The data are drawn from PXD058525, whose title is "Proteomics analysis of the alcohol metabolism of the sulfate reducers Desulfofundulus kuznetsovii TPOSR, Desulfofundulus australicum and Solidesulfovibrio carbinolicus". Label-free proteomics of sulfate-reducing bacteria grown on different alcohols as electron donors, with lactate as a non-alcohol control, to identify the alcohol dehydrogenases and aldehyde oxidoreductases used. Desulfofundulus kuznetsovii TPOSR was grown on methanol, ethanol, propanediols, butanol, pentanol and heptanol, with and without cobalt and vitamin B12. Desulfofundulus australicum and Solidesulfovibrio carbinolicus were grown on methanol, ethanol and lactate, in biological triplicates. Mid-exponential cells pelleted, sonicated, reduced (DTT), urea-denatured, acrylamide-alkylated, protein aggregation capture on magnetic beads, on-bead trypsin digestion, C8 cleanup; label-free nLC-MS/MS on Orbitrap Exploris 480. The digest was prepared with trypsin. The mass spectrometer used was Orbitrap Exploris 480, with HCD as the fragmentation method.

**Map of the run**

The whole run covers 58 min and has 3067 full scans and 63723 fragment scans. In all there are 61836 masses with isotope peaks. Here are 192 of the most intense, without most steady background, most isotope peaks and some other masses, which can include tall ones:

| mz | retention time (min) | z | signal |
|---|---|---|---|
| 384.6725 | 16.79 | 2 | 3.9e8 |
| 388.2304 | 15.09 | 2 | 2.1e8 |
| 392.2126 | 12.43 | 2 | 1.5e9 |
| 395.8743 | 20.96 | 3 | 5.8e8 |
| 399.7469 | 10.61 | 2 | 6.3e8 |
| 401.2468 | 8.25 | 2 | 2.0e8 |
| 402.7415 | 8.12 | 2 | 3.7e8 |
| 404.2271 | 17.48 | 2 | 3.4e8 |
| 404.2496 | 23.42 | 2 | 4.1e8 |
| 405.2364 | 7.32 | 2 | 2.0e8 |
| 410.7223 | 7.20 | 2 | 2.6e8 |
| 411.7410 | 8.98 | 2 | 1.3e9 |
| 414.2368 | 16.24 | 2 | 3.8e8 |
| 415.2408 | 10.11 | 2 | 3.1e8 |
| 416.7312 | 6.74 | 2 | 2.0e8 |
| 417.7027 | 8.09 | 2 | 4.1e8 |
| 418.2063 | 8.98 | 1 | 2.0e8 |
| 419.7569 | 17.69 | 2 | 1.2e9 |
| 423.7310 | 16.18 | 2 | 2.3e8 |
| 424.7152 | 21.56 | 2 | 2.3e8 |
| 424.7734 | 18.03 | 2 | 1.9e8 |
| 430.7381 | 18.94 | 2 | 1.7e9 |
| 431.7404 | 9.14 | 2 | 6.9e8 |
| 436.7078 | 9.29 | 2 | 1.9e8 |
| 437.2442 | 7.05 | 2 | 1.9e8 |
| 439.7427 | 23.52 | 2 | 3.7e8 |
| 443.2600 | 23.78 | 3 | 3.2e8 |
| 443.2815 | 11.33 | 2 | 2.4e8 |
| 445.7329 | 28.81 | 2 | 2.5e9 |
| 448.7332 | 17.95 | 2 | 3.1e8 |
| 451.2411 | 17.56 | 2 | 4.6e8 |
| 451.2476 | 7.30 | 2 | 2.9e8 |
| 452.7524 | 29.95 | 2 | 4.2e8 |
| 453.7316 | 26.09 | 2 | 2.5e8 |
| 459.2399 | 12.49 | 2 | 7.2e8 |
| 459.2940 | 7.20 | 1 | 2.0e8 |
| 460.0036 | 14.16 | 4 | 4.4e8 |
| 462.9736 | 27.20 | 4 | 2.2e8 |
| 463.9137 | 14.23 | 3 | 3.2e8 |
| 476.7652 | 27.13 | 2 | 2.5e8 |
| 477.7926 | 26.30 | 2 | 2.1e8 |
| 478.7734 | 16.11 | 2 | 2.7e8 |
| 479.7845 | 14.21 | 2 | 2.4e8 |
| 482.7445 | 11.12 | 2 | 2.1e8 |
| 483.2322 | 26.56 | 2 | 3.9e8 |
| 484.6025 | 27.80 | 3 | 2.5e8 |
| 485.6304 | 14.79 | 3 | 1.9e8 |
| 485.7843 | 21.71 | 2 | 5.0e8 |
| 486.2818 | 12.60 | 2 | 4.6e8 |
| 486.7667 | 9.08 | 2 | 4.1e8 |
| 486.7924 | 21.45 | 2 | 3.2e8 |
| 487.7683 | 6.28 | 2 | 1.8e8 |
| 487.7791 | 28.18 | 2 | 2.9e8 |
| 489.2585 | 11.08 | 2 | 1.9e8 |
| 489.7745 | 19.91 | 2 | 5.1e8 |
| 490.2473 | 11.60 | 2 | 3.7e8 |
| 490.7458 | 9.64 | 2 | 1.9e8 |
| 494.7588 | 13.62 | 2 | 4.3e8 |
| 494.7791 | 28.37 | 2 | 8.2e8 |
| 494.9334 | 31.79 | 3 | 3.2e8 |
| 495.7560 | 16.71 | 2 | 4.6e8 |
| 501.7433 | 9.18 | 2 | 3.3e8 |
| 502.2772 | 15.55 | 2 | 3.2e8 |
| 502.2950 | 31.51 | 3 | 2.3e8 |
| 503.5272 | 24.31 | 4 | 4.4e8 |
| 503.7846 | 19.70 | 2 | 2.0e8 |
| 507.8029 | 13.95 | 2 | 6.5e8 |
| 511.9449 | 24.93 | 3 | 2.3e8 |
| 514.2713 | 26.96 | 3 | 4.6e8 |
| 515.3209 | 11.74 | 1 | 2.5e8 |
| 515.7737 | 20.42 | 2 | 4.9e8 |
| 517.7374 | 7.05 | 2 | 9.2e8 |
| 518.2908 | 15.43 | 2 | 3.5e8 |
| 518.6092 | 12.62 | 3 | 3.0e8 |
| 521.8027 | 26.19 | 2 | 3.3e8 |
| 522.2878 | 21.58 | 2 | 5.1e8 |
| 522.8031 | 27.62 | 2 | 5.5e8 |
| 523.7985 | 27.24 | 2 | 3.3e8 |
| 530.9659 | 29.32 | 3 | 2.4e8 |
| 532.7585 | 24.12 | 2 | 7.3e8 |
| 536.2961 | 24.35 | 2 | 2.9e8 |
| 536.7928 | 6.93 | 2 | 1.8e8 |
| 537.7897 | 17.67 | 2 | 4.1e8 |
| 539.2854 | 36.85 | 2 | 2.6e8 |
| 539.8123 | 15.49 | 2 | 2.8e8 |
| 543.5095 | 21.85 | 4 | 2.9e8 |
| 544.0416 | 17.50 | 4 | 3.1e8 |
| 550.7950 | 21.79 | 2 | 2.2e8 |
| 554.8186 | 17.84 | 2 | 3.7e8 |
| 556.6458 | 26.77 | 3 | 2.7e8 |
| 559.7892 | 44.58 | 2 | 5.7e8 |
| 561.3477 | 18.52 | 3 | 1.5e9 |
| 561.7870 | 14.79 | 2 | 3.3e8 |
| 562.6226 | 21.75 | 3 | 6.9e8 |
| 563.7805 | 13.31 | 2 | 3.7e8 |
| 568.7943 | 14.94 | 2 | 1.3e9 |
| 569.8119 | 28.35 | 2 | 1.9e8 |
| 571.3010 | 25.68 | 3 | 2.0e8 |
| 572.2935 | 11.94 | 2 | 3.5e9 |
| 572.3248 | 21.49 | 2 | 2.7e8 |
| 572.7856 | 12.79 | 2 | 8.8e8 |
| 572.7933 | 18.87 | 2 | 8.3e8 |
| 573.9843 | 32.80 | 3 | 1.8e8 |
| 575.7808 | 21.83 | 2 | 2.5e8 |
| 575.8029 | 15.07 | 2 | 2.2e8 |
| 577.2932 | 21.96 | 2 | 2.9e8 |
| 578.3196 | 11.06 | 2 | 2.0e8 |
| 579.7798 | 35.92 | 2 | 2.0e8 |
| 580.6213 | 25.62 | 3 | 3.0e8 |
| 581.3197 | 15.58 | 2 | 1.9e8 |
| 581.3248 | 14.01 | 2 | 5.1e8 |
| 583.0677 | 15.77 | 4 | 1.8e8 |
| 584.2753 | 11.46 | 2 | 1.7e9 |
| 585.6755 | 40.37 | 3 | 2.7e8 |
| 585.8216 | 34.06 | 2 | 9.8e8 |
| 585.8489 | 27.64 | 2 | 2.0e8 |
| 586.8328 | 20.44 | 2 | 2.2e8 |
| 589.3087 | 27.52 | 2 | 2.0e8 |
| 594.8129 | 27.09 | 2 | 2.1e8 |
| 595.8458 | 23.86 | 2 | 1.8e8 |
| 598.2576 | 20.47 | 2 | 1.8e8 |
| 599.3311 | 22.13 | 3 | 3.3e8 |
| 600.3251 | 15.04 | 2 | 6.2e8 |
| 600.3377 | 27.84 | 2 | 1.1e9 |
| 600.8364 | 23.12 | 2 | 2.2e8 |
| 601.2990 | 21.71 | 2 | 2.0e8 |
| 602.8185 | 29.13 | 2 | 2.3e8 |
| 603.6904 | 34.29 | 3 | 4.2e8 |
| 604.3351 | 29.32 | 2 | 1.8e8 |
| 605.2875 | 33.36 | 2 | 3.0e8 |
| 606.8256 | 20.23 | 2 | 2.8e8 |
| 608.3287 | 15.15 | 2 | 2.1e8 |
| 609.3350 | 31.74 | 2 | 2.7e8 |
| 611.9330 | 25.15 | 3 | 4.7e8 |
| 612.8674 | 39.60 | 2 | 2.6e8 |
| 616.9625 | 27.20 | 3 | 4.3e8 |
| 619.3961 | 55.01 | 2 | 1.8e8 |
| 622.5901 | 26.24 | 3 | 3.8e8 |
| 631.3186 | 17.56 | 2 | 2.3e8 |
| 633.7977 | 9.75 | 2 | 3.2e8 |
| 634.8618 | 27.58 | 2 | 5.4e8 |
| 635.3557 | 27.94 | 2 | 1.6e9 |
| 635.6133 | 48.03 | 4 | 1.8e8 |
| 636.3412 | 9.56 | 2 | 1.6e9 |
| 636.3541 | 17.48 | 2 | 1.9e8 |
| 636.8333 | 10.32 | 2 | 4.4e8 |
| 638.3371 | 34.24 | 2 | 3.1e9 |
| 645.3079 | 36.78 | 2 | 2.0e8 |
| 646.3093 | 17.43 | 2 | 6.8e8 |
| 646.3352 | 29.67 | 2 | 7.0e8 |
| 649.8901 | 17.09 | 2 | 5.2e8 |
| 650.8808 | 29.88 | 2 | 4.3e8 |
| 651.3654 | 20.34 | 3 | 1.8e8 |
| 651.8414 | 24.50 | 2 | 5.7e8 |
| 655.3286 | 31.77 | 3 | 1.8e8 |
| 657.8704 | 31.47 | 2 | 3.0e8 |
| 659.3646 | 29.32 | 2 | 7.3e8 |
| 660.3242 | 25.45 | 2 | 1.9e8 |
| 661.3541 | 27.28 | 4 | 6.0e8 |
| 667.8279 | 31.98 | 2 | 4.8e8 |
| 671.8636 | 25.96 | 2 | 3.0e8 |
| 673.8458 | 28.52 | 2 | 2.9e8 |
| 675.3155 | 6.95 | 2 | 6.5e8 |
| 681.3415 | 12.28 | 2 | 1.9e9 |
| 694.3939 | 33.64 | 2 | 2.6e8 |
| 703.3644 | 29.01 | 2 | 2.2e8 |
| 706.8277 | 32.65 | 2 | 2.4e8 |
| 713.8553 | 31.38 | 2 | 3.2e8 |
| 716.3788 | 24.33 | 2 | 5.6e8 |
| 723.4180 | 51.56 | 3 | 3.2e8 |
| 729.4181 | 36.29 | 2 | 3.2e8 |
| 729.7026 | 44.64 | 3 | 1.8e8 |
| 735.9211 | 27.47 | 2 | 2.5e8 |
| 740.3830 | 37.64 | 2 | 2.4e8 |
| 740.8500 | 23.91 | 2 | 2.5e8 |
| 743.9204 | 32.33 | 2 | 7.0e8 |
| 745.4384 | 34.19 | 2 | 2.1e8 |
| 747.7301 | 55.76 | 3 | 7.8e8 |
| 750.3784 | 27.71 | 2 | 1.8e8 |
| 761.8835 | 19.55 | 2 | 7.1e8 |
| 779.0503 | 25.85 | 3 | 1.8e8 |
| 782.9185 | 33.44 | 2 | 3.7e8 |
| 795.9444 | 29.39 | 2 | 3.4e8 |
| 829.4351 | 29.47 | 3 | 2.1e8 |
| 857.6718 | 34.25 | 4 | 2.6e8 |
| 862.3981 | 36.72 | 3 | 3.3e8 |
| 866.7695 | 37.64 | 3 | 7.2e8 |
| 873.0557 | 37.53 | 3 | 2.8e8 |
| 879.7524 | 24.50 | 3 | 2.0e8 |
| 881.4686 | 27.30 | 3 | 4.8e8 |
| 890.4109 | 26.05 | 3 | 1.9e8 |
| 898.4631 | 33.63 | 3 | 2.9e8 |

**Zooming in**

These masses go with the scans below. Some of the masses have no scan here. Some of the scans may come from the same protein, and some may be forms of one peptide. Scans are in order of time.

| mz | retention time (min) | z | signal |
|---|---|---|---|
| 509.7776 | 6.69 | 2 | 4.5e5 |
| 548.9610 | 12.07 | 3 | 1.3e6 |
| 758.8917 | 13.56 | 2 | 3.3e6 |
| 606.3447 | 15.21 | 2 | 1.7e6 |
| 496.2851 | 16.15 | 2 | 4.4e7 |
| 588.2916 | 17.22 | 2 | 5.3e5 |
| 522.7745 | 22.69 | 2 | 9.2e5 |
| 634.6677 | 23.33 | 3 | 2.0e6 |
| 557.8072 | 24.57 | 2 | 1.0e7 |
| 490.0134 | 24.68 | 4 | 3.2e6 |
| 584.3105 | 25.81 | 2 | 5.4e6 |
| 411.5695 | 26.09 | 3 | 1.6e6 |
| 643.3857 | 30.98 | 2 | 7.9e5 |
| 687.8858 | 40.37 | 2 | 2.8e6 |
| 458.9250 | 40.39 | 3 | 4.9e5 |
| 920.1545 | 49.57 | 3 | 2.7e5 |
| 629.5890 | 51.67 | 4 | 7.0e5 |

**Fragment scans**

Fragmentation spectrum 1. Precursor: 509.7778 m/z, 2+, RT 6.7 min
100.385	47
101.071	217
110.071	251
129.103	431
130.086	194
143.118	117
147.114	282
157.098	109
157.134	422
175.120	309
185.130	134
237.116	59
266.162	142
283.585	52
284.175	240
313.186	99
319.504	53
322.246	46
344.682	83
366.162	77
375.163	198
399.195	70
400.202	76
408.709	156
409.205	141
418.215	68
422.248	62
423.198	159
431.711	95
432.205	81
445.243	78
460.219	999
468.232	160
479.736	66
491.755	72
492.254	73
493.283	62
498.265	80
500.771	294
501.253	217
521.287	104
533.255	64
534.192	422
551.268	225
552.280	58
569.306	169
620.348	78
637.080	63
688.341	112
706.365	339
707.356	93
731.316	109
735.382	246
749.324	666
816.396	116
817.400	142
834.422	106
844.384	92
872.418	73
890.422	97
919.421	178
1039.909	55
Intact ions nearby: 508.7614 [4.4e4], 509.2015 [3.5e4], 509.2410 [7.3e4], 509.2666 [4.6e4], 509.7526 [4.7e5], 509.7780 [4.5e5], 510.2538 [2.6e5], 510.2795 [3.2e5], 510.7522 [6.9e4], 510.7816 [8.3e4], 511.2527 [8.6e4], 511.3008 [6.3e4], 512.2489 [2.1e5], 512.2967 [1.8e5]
Proposed sequence: AIQHAVDHK
P(correct): 0.99
Competing matches: none found
Protein: isocitrate dehydrogenase (NADP(+)) (C3Y92_12950, A0A4P6HM41, Solidesulfovibrio carbinolicus)
Assigned peaks: 147.114: y1; 284.175: y2; 399.195: y3; 498.265: y4; 569.306: y5; 706.365: y6; 834.422: y7; 185.130: b2; 313.186: b3; 521.287: b5; 620.348: b6; 735.382: b7; 129.103: y1-H2O; 130.086: y1-NH3; 266.162: y2-H2O; 552.280: y5-NH3; 688.341: y6-H2O; 344.682: y6-H2O++; 816.396: y7-H2O; 817.400: y7-NH3; 408.709: y7-H2O++; 409.205: y7-NH3++; 157.134: a2; 500.771: parent-H2O++; 501.253: parent-NH3++; 423.198: internal-HAVD; 101.071: imm(Q); 110.071: imm(H)

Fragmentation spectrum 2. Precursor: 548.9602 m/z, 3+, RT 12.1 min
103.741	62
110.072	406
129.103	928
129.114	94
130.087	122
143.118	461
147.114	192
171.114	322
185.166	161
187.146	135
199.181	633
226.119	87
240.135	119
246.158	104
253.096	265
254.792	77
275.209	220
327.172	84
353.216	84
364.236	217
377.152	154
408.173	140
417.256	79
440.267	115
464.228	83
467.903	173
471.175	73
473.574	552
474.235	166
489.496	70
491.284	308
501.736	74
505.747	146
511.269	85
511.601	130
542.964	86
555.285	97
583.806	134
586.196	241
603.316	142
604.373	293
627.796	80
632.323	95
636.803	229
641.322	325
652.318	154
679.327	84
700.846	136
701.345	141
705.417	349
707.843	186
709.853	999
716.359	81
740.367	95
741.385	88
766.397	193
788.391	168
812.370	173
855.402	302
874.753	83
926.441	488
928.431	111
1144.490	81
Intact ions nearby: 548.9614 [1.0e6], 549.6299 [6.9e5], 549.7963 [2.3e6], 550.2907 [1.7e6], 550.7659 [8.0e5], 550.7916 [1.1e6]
Proposed sequence: LIHDSMDKTISEKK
P(correct): 0.99
Competing matches: none found
Protein: isocitrate dehydrogenase (NADP(+)) (C3Y92_12950, A0A4P6HM41, Solidesulfovibrio carbinolicus)
Assigned peaks: 147.114: y1; 275.209: y2; 491.284: y4; 604.373: y5; 705.417: y6; 353.216: y6++; 417.256: y7++; 583.806: y10++; 641.322: y11++; 709.853: y12++; 473.574: y12+++; 766.397: y13++; 511.269: y13+++; 364.236: b3; 240.135: b4++; 812.370: b7; 129.103: y1-H2O; 130.087: y1-NH3; 632.323: y11-H2O++; 700.846: y12-H2O++; 701.345: y12-NH3++; 679.327: b6-H2O; 199.181: a2; 542.964: parent-H2O+++; 253.096: internal-HD; 110.072: imm(H); 511.601: y13+++ iso1

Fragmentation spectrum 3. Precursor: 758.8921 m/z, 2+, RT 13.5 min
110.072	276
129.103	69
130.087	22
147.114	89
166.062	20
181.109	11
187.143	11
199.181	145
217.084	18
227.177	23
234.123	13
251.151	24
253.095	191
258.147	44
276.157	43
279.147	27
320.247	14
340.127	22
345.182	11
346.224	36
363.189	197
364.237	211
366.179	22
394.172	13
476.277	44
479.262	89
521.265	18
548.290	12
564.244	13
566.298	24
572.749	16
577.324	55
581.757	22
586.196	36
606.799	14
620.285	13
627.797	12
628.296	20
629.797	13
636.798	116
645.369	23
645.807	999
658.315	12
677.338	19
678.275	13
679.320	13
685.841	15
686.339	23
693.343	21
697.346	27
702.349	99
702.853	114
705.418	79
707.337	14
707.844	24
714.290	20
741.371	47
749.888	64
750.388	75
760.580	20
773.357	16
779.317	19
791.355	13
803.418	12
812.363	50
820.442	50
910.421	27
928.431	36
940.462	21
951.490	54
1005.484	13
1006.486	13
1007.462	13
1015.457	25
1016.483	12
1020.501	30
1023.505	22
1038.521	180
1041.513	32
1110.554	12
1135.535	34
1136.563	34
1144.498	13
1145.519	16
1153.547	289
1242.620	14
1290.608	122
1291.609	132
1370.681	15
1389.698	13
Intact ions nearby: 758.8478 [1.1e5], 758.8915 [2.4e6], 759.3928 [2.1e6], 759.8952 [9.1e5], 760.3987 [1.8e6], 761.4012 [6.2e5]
Relative to scan 2, the neutral mass is about 128.09 Da lighter. Recurring here: scan 2's b3, b7 and y1. Moved by the same mass, divided by the ion's charge: scan 2's y4 to 363.189 (y3 here), y5 to 476.277 (y4 here), y6 to 577.324 (y5 here), y12++ to 645.807 (y11++ here), y13++ to 702.349 (y12++ here).
Proposed sequence: LIHDSMDKTISEK
P(correct): 0.99
Competing matches: none found
Protein: isocitrate dehydrogenase (NADP(+)) (C3Y92_12950, A0A4P6HM41, Solidesulfovibrio carbinolicus)
Assigned peaks: 147.114: y1; 276.157: y2; 363.189: y3; 476.277: y4; 577.324: y5; 705.418: y6; 820.442: y7; 951.490: y8; 1038.521: y9; 1153.547: y10; 1290.608: y11; 645.807: y11++; 702.349: y12++; 227.177: b2; 364.237: b3; 479.262: b4; 566.298: b5; 697.346: b6; 812.363: b7; 940.462: b8; 1041.513: b9; 521.265: b9++; 1370.681: b12; 685.841: b12++; 129.103: y1-H2O; 130.087: y1-NH3; 258.147: y2-H2O; 345.182: y3-H2O; 803.418: y7-NH3; 1020.501: y9-H2O; 1135.535: y10-H2O; 636.798: y11-H2O++; 693.343: y12-H2O++; 346.224: b3-H2O; 548.290: b5-H2O; 679.320: b6-H2O; 1023.505: b9-H2O; 199.181: a2; 749.888: parent-H2O++; 750.388: parent-NH3++; 217.084: internal-SE; 251.151: internal-IH; 253.095: internal-HD; 340.127: internal-HDS; 366.179: internal-IHD; 110.072: imm(H); 686.339: b12++ iso1; 702.853: y12++ iso1; 1291.609: y11 iso1

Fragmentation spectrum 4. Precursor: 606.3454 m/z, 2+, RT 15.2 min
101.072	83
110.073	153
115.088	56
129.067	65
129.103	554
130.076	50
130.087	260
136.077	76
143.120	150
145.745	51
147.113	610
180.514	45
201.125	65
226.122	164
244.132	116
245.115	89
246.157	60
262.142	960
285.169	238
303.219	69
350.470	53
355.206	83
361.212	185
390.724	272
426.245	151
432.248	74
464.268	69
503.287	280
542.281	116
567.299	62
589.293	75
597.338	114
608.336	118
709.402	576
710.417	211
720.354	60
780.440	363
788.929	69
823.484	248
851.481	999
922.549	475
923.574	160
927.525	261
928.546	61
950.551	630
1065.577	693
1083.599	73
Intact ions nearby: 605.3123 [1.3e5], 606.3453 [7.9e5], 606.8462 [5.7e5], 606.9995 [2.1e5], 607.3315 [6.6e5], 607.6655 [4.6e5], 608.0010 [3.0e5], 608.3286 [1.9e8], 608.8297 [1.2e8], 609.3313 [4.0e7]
Proposed sequence: AGRPVLDAAVDK
P(correct): 0.99
Competing matches: none found
Protein: isocitrate dehydrogenase (NADP(+)) (C3Y92_12950, A0A4P6HM41, Solidesulfovibrio carbinolicus)
Assigned peaks: 147.113: y1; 262.142: y2; 361.212: y3; 432.248: y4; 503.287: y5; 927.525: y9; 464.268: y9++; 129.067: b2; 285.169: b3; 709.402: b7; 355.206: b7++; 780.440: b8; 390.724: b8++; 851.481: b9; 426.245: b9++; 950.551: b10; 1065.577: b11; 129.103: y1-H2O; 130.087: y1-NH3; 244.132: y2-H2O; 245.115: y2-NH3; 101.072: a2; 823.484: a9; 922.549: a10; 597.338: parent-H2O++

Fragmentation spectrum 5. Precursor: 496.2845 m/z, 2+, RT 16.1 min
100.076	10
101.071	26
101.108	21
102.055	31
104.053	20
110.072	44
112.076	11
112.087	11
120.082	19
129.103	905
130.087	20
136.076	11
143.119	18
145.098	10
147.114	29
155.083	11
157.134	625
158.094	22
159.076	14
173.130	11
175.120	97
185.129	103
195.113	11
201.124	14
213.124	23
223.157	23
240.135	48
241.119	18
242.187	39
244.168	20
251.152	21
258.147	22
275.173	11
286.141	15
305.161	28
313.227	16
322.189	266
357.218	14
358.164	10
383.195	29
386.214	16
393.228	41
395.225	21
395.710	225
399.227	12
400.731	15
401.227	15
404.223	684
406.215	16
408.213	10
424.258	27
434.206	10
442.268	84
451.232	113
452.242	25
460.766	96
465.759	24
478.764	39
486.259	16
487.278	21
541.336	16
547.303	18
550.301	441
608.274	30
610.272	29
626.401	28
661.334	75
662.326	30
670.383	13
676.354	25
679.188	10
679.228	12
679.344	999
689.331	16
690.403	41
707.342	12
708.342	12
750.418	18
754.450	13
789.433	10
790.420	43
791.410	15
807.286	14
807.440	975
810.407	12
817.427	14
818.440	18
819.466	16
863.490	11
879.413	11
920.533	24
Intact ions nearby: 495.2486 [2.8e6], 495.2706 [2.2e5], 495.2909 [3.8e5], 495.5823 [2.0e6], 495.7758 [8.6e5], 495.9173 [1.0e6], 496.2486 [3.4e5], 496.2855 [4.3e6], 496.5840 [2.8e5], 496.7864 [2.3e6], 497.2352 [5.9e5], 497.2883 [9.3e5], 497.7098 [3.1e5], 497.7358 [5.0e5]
Proposed sequence: AIKEVEFR
P(correct): 0.99
Competing matches: none found
Protein: Disulfide reductase (C3Y92_00565, A0A4P6HJ47, Solidesulfovibrio carbinolicus)
Assigned peaks: 175.120: y1; 322.189: y2; 451.232: y3; 550.301: y4; 679.344: y5; 807.440: y6; 404.223: y6++; 920.533: y7; 460.766: y7++; 185.129: b2; 313.227: b3; 442.268: b4; 541.336: b5; 670.383: b6; 158.094: y1-NH3; 305.161: y2-NH3; 434.206: y3-NH3; 661.334: y5-H2O; 789.433: y6-H2O; 790.420: y6-NH3; 395.710: y6-NH3++; 424.258: b4-H2O; 213.124: b4-NH3++; 157.134: a2; 487.278: parent-H2O++; 240.135: internal-KE-H2O; 242.187: internal-IK; 258.147: internal-KE; 358.164: internal-EVE; 486.259: internal-KEVE; 101.108: imm(K); 102.055: imm(E); 112.087: imm(R-NH3); 120.082: imm(F)
Another precursor seems to contribute: HIAAPGETVSDMGAK (3+, m/z 495.25): 147.114: y1; 251.152: b2; 275.173: y3; 393.228: b4; 406.215: y4; 547.303: b6; 608.274: y6; 707.342: y7

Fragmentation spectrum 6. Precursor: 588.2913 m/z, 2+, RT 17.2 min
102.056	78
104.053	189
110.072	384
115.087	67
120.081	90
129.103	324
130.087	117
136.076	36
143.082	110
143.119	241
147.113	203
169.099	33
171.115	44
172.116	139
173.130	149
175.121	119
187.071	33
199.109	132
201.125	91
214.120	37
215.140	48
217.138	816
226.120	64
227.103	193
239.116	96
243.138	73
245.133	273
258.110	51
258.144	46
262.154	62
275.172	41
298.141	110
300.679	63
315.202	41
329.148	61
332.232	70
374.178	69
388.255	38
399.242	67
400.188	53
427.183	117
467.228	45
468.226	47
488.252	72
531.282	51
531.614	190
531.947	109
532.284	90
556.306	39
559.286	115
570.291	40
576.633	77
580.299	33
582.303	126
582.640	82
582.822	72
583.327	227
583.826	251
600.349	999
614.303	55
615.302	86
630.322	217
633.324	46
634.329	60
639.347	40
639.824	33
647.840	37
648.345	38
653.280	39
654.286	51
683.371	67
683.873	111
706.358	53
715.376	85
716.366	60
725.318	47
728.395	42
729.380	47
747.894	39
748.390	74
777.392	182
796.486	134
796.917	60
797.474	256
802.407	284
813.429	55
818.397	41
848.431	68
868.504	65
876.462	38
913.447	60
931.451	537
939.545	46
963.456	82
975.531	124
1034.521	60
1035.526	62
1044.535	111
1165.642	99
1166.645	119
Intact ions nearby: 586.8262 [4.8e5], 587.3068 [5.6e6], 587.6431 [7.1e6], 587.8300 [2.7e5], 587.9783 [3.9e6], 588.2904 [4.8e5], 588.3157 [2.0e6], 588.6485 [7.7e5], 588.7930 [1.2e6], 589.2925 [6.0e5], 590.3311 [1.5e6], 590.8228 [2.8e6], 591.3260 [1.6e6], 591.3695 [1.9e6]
Proposed sequence: MLESDPQISR
P(correct): 0.99
Competing matches: none found
Protein: Disulfide reductase (C3Y92_00565, A0A4P6HJ47, Solidesulfovibrio carbinolicus)
Assigned peaks: 175.121: y1; 262.154: y2; 600.349: y5; 300.679: y5++; 715.376: y6; 802.407: y7; 931.451: y8; 1044.535: y9; 245.133: b2; 374.178: b3; 583.327: y5-NH3; 913.447: y8-H2O; 217.138: a2; 102.056: imm(E); 104.053: imm(M)

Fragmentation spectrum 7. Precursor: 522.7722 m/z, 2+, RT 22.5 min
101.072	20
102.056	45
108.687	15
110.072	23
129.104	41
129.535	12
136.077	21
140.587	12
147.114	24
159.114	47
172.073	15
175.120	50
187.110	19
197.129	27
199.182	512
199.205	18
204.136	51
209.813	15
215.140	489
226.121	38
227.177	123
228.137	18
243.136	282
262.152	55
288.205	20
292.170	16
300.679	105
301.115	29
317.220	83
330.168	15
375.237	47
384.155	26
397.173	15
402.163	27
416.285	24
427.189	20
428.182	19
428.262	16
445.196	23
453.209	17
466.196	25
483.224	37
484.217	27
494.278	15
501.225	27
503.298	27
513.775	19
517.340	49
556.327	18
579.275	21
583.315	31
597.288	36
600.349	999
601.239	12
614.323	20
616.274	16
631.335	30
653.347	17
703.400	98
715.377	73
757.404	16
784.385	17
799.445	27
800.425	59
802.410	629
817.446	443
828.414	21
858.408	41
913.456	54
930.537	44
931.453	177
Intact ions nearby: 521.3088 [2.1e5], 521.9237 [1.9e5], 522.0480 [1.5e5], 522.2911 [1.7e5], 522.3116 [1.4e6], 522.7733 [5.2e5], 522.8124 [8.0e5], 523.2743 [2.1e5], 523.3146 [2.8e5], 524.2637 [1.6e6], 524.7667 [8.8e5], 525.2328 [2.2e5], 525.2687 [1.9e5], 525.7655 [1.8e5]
Compared with scan 6, this peptide measures about 131.04 Da lighter. The peaks in common include scan 6's y1, y2, y5, y5++, y6, y7 and y8. Moved by the same mass: scan 6's b3 to 243.136 (b2 here).
Proposed sequence: LESDPQISR
P(correct): 0.99
Competing matches: none found
Protein: Disulfide reductase (C3Y92_00565, A0A4P6HJ47, Solidesulfovibrio carbinolicus)
Assigned peaks: 175.120: y1; 262.152: y2; 375.237: y3; 503.298: y4; 600.349: y5; 300.679: y5++; 715.377: y6; 802.410: y7; 931.453: y8; 243.136: b2; 330.168: b3; 445.196: b4; 427.189: b4-H2O; 215.140: a2; 226.121: internal-PQ; 428.182: internal-SDPQ; 101.072: imm(Q); 102.056: imm(E)

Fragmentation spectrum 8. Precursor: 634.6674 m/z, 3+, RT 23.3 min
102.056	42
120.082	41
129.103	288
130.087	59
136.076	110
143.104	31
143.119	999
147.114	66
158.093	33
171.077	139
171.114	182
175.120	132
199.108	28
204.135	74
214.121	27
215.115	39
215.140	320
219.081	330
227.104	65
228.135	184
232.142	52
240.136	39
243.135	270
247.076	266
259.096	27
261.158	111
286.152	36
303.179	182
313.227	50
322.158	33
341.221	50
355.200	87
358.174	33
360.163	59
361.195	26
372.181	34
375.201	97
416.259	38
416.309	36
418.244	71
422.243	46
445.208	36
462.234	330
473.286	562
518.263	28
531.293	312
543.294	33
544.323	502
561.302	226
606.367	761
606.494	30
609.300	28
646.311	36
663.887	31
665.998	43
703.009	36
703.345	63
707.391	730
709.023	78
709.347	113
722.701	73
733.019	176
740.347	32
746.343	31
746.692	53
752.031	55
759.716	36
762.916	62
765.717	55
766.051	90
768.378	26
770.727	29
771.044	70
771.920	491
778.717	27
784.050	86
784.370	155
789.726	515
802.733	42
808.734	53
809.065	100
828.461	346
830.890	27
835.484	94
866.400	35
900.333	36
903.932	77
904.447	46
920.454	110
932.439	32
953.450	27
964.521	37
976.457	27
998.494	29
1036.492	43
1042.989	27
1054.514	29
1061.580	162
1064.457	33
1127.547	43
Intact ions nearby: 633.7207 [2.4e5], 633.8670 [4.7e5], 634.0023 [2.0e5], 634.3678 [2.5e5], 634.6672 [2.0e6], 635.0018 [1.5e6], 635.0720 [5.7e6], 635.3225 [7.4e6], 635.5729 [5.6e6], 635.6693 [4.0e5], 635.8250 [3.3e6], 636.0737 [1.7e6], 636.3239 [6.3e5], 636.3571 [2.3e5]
Proposed sequence: DMLESDPQISRVDIKR
P(correct): 0.90
Competing matches: none found
Protein: Disulfide reductase (C3Y92_00565, A0A4P6HJ47, Solidesulfovibrio carbinolicus)
Assigned peaks: 175.120: y1; 606.367: y10++; 663.887: y11++; 707.391: y12++; 771.920: y13++; 828.461: y14++; 247.076: b2; 360.163: b3; 158.093: y1-NH3; 762.916: y13-H2O++; 219.081: a2; 102.056: imm(E)

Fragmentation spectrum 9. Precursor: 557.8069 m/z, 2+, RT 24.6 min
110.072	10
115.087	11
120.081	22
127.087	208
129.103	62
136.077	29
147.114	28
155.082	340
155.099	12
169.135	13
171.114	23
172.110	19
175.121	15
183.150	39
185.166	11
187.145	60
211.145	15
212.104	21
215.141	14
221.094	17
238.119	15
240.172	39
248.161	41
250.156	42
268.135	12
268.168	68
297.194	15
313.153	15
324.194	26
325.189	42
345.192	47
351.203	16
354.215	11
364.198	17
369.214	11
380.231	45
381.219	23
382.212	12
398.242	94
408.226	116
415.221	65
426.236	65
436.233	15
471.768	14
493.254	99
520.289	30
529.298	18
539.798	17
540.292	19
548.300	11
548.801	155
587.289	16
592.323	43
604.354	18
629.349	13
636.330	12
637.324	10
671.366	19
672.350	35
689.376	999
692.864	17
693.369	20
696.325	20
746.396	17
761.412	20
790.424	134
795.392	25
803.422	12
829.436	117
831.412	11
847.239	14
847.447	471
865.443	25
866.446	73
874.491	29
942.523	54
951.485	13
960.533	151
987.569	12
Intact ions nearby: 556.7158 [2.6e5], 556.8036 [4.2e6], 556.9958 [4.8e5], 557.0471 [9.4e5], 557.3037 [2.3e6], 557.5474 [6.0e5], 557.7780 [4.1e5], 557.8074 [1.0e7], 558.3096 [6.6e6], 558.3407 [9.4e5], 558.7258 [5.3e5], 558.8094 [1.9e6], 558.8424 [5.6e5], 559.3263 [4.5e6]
Proposed sequence: GPLGTPVGGGFR
P(correct): 0.99
Competing matches: none found
Protein: isocitrate dehydrogenase (NADP(+)) (C3Y92_12950, A0A4P6HM41, Solidesulfovibrio carbinolicus)
Assigned peaks: 175.121: y1; 436.233: y4; 493.254: y5; 592.323: y6; 689.376: y7; 345.192: y7++; 790.424: y8; 847.447: y9; 960.533: y10; 529.298: y11++; 155.082: b2; 268.168: b3; 325.189: b4; 426.236: b5; 672.350: y7-NH3; 829.436: y9-H2O; 415.221: y9-H2O++; 942.523: y10-H2O; 471.768: y10-H2O++; 520.289: y11-H2O++; 250.156: b3-H2O; 408.226: b5-H2O; 604.354: b7-H2O; 127.087: a2; 240.172: a3; 297.194: a4; 398.242: a5; 548.801: parent-H2O++; 171.114: internal-LG; 183.150: internal-PL-CO; 211.145: internal-PL; 369.214: internal-PLGT; 120.081: imm(F)

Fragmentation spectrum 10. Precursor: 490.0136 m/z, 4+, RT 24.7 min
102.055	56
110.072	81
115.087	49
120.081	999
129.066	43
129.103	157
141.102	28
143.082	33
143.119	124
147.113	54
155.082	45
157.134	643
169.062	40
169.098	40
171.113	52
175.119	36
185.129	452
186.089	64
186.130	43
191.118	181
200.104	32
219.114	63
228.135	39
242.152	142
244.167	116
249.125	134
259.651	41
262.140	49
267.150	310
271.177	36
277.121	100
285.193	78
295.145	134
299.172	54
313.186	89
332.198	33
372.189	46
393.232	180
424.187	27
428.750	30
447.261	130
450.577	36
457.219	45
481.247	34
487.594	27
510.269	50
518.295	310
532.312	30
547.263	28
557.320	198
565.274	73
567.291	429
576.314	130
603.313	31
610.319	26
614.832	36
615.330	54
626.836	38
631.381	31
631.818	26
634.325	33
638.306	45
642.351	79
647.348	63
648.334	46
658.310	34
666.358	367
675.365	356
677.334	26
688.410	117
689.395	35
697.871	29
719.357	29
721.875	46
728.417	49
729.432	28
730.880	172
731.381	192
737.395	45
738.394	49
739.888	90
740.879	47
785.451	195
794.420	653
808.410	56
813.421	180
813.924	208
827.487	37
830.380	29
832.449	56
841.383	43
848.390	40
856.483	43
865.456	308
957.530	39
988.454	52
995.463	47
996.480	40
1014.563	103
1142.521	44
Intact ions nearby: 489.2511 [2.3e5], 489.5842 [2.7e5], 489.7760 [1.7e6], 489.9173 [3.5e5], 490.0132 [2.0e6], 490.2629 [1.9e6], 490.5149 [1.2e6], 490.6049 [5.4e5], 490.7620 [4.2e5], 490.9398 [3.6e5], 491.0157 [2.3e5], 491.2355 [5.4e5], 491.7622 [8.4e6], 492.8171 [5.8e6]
Proposed sequence: LAFFEPTHGTAPGIAGKDK
P(correct): 0.99
Competing matches: none found
Protein: isocitrate dehydrogenase (NADP(+)) (C3Y92_12950, A0A4P6HM41, Solidesulfovibrio carbinolicus)
Assigned peaks: 147.113: y1; 262.140: y2; 447.261: y4; 518.295: y5; 259.651: y5++; 631.381: y6; 688.410: y7; 785.451: y8; 393.232: y8++; 856.483: y9; 428.750: y9++; 957.530: y10; 1014.563: y11; 576.314: y12++; 626.836: y13++; 675.365: y14++; 450.577: y14+++; 739.888: y15++; 813.421: y16++; 185.129: b2; 332.198: b3; 129.103: y1-H2O; 666.358: y14-H2O++; 730.880: y15-H2O++; 731.381: y15-NH3++; 157.134: a2; 129.066: internal-AG; 141.102: internal-AP-CO; 143.119: internal-GI-CO; 155.082: internal-PG; 169.098: internal-AP; 171.113: internal-GI; 191.118: internal-AF-CO; 219.114: internal-AF; 249.125: internal-FE-CO; 267.150: internal-FF-CO; 277.121: internal-FE; 295.145: internal-FF; 299.172: internal-GIAG; 372.189: internal-AGKD; 424.187: internal-FFE; 565.274: internal-PTHGTA; 102.055: imm(E); 110.072: imm(H); 120.081: imm(F); 186.130: b2 iso1; 813.924: y16++ iso1
Another precursor seems to contribute: IAGAVGFSTR (2+, m/z 489.77): 175.119: y1; 242.152: b3; 313.186: b4; 510.269: y4; 567.291: y5; 737.395: y7; 794.420: y8; 865.456: y9

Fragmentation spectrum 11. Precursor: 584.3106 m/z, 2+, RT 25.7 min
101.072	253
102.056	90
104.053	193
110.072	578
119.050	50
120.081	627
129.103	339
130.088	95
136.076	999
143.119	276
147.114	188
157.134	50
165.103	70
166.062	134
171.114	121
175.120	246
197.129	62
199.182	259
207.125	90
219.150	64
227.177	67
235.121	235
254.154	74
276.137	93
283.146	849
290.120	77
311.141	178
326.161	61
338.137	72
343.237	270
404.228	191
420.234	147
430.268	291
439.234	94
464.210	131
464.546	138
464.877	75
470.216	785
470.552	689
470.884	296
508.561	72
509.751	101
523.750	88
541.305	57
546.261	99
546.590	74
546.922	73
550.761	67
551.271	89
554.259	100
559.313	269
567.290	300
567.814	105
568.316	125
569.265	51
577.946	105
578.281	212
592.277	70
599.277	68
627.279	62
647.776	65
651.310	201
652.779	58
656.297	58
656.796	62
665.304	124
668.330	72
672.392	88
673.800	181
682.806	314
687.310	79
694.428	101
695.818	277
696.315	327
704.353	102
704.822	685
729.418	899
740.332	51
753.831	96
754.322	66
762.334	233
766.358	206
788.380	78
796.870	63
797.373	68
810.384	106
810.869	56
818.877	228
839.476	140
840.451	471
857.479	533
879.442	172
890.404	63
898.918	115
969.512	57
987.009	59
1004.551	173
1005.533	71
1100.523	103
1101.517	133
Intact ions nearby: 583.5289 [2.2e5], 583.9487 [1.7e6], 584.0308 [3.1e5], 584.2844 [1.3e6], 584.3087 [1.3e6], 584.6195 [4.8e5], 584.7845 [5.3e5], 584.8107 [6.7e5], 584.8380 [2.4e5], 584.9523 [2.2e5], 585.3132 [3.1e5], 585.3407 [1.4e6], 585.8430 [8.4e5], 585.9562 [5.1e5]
Proposed sequence: YFQGIESPVK
P(correct): 0.99
Competing matches: none found
Protein: isocitrate dehydrogenase (NADP(+)) (C3Y92_12950, A0A4P6HM41, Solidesulfovibrio carbinolicus)
Assigned peaks: 147.114: y1; 343.237: y3; 430.268: y4; 559.313: y5; 672.392: y6; 729.418: y7; 857.479: y8; 1004.551: y9; 311.141: b2; 129.103: y1-H2O; 130.088: y1-NH3; 541.305: y5-H2O; 839.476: y8-H2O; 840.451: y8-NH3; 420.234: y8-H2O++; 592.277: b5-NH3; 283.146: a2; 101.072: imm(Q); 102.056: imm(E); 120.081: imm(F); 136.076: imm(Y)

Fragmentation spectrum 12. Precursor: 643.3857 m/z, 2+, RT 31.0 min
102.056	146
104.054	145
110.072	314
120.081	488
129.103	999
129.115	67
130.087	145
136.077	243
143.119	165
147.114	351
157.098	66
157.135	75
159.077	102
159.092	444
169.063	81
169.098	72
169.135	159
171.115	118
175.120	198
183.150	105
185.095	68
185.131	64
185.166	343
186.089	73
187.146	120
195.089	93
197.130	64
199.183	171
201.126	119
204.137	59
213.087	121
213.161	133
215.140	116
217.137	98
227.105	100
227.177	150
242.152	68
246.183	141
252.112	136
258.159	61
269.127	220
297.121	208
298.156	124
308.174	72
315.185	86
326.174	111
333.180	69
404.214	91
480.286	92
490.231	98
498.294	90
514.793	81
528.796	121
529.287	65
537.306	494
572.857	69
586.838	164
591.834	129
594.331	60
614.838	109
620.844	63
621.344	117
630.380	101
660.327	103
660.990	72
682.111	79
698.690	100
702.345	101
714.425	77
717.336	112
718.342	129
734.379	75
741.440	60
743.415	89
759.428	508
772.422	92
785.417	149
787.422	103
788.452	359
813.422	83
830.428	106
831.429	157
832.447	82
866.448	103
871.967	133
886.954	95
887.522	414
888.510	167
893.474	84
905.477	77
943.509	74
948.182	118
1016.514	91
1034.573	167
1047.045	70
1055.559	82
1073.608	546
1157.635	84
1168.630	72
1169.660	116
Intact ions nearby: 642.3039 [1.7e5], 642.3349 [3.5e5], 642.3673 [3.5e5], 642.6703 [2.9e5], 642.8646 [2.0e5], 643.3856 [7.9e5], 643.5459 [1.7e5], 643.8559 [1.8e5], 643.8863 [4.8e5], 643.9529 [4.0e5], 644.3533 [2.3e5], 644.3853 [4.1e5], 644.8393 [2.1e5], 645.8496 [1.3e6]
Proposed sequence: LVWKELLAGEK
P(correct): 0.99
Competing matches: none found
Protein: isocitrate dehydrogenase (NADP(+)) (C3Y92_12950, A0A4P6HM41, Solidesulfovibrio carbinolicus)
Assigned peaks: 147.114: y1; 333.180: y3; 404.214: y4; 630.380: y6; 759.428: y7; 887.522: y8; 1073.608: y9; 537.306: y9++; 586.838: y10++; 213.161: b2; 129.103: y1-H2O; 130.087: y1-NH3; 528.796: y9-NH3++; 185.166: a2; 242.152: internal-LAG; 102.056: imm(E); 159.092: imm(W)

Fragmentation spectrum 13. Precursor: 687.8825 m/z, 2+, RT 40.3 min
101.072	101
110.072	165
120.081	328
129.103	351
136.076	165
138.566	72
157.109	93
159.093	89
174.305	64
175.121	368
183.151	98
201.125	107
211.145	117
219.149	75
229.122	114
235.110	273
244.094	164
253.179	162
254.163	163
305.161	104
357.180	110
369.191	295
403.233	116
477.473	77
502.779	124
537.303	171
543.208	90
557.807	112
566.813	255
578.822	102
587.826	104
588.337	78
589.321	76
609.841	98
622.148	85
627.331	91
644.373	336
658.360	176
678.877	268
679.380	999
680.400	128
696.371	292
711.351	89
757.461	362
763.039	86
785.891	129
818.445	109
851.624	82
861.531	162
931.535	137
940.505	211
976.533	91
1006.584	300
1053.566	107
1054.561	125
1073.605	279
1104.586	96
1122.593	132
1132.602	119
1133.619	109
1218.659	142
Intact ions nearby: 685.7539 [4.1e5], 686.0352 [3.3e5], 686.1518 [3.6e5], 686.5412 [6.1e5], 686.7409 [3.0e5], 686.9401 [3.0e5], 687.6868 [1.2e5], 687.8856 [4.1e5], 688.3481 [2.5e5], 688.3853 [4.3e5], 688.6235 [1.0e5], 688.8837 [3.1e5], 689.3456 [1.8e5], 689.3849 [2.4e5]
Proposed sequence: RPDLVDMIIFR
P(correct): 0.99
Competing matches: none found
Protein: isocitrate dehydrogenase (NADP(+)) (C3Y92_12950, A0A4P6HM41, Solidesulfovibrio carbinolicus)
Assigned peaks: 175.121: y1; 1006.584: y8; 1218.659: y10; 609.841: y10++; 254.163: b2; 369.191: b3; 696.371: b6; 940.505: b8; 1053.566: b9; 157.109: y1-H2O; 305.161: y2-NH3; 1104.586: y9-NH3; 678.877: parent-H2O++; 679.380: parent-NH3++; 120.081: imm(F); 1054.561: b9 iso1

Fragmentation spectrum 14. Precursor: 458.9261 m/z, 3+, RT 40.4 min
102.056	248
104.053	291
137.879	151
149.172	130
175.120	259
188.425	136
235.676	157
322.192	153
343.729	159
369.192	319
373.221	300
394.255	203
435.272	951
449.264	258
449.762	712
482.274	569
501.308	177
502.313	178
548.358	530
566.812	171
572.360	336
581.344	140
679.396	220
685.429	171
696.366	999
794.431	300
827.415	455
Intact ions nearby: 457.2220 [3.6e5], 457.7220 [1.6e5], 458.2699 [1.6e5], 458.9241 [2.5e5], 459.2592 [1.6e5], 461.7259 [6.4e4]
Same neutral mass as scan 13, at another charge and at about the same time. The peaks in common include that scan's b3, b6 and y1.
Proposed sequence: RPDLVDMIIFR
P(correct): 0.99
Competing matches: none found
Protein: isocitrate dehydrogenase (NADP(+)) (C3Y92_12950, A0A4P6HM41, Solidesulfovibrio carbinolicus)
Assigned peaks: 175.120: y1; 322.192: y2; 435.272: y3; 548.358: y4; 679.396: y5; 794.431: y6; 369.192: b3; 482.274: b4; 581.344: b5; 696.366: b6; 827.415: b7; 104.053: imm(M)

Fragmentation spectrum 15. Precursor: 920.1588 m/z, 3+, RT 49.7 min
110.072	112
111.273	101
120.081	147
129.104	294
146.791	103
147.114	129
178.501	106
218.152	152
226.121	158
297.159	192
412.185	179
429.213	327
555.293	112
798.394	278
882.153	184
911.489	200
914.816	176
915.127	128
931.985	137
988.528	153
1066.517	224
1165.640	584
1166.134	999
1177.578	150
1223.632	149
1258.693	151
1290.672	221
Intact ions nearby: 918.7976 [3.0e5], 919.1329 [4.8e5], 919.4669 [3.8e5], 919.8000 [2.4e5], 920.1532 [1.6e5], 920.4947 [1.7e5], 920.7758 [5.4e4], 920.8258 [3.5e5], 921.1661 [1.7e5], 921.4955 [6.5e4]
Proposed sequence: DKANPGSLILSGAMLLEHIGWHEAAK
P(correct): 0.90
Competing matches: none found
Protein: isocitrate dehydrogenase (NADP(+)) (C3Y92_12950, A0A4P6HM41, Solidesulfovibrio carbinolicus)
Assigned peaks: 147.114: y1; 218.152: y2; 555.293: y5; 798.394: y7; 911.489: y8; 1177.578: y10; 1290.672: y11; 931.985: y17++; 988.528: y18++; 1165.640: y22++; 429.213: b4; 129.104: y1-H2O; 226.121: b2-H2O; 297.159: b3-H2O; 412.185: b4-NH3; 110.072: imm(H); 1166.134: y22++ iso1

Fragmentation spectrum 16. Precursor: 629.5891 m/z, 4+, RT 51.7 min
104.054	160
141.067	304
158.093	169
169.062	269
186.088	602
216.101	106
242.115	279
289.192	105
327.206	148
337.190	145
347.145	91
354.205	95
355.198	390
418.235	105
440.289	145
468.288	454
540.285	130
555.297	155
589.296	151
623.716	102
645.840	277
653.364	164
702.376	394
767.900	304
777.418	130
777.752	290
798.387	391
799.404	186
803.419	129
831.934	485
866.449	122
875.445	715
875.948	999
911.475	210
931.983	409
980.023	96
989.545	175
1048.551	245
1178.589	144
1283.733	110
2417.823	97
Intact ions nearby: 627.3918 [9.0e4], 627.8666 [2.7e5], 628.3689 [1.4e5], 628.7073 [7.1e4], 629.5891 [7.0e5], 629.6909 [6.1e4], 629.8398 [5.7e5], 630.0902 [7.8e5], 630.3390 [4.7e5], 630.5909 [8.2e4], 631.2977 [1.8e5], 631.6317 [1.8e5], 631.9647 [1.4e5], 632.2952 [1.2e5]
Relative to scan 15, the neutral mass is about 243.13 Da lighter. The peaks in common include scan 15's y5, y7, y8 and y17++. Shifted by that mass: scan 15's b4 to 186.088 (b2 here).
Proposed sequence: ANPGSLILSGAMLLEHIGWHEAAK
P(correct): 0.99
Competing matches: none found
Protein: isocitrate dehydrogenase (NADP(+)) (C3Y92_12950, A0A4P6HM41, Solidesulfovibrio carbinolicus)
Assigned peaks: 289.192: y3; 418.235: y4; 555.297: y5; 798.387: y7; 911.475: y8; 1048.551: y9; 589.296: y10++; 645.840: y11++; 702.376: y12++; 767.900: y13++; 803.419: y14++; 831.934: y15++; 875.445: y16++; 931.983: y17++; 777.418: y22+++; 186.088: b2; 540.285: b6; 653.364: b7; 866.449: y16-H2O++; 980.023: y18-NH3++; 169.062: b2-NH3; 158.093: a2; 216.101: internal-SGA; 242.115: internal-PGS; 355.198: internal-PGSL; 104.054: imm(M); 777.752: y22+++ iso1; 875.948: y16++ iso1

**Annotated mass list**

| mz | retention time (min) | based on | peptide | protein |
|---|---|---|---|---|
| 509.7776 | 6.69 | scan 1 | AIQHAVDHK | isocitrate dehydrogenase (NADP(+)) (A0A4P6HM41) |
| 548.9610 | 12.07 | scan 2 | LIHDSMDKTISEKK | isocitrate dehydrogenase (NADP(+)) (A0A4P6HM41) |
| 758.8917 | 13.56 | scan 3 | LIHDSMDKTISEK | isocitrate dehydrogenase (NADP(+)) (A0A4P6HM41) |
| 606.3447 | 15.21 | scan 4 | AGRPVLDAAVDK | isocitrate dehydrogenase (NADP(+)) (A0A4P6HM41) |
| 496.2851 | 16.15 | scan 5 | AIKEVEFR | Disulfide reductase (A0A4P6HJ47) |
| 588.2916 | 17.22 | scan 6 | MLESDPQISR | Disulfide reductase (A0A4P6HJ47) |
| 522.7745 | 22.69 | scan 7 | LESDPQISR | Disulfide reductase (A0A4P6HJ47) |
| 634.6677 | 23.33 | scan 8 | DMLESDPQISRVDIKR | Disulfide reductase (A0A4P6HJ47) |
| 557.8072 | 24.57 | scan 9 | GPLGTPVGGGFR | isocitrate dehydrogenase (NADP(+)) (A0A4P6HM41) |
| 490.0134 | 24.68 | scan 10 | LAFFEPTHGTAPGIAGKDK | isocitrate dehydrogenase (NADP(+)) (A0A4P6HM41) |
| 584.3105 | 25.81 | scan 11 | YFQGIESPVK | isocitrate dehydrogenase (NADP(+)) (A0A4P6HM41) |
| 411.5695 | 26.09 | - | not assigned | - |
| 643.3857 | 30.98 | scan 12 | LVWKELLAGEK | isocitrate dehydrogenase (NADP(+)) (A0A4P6HM41) |
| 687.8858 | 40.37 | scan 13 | RPDLVDMIIFR | isocitrate dehydrogenase (NADP(+)) (A0A4P6HM41) |
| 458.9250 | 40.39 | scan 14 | RPDLVDMIIFR | isocitrate dehydrogenase (NADP(+)) (A0A4P6HM41) |
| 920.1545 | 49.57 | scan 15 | DKANPGSLILSGAMLLEHIGWHEAAK | isocitrate dehydrogenase (NADP(+)) (A0A4P6HM41) |
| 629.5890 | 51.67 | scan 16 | ANPGSLILSGAMLLEHIGWHEAAK | isocitrate dehydrogenase (NADP(+)) (A0A4P6HM41) |

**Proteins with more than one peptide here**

- Scans 1, 2, 3, 4, 9, 10, 11, 12, 13, 14, 15 and 16: 11 peptides of isocitrate dehydrogenase (NADP(+)) (C3Y92_12950, A0A4P6HM41, Solidesulfovibrio carbinolicus). These scans cover residues 20-31, 39-49, 75-86, 107-127, 184-192 and 299-355 of its 383 residues.
- Scans 5, 6, 7 and 8: 4 peptides of Disulfide reductase (C3Y92_00565, A0A4P6HJ47, Solidesulfovibrio carbinolicus). These scans cover residues 568-583 and 598-605 of its 652 residues.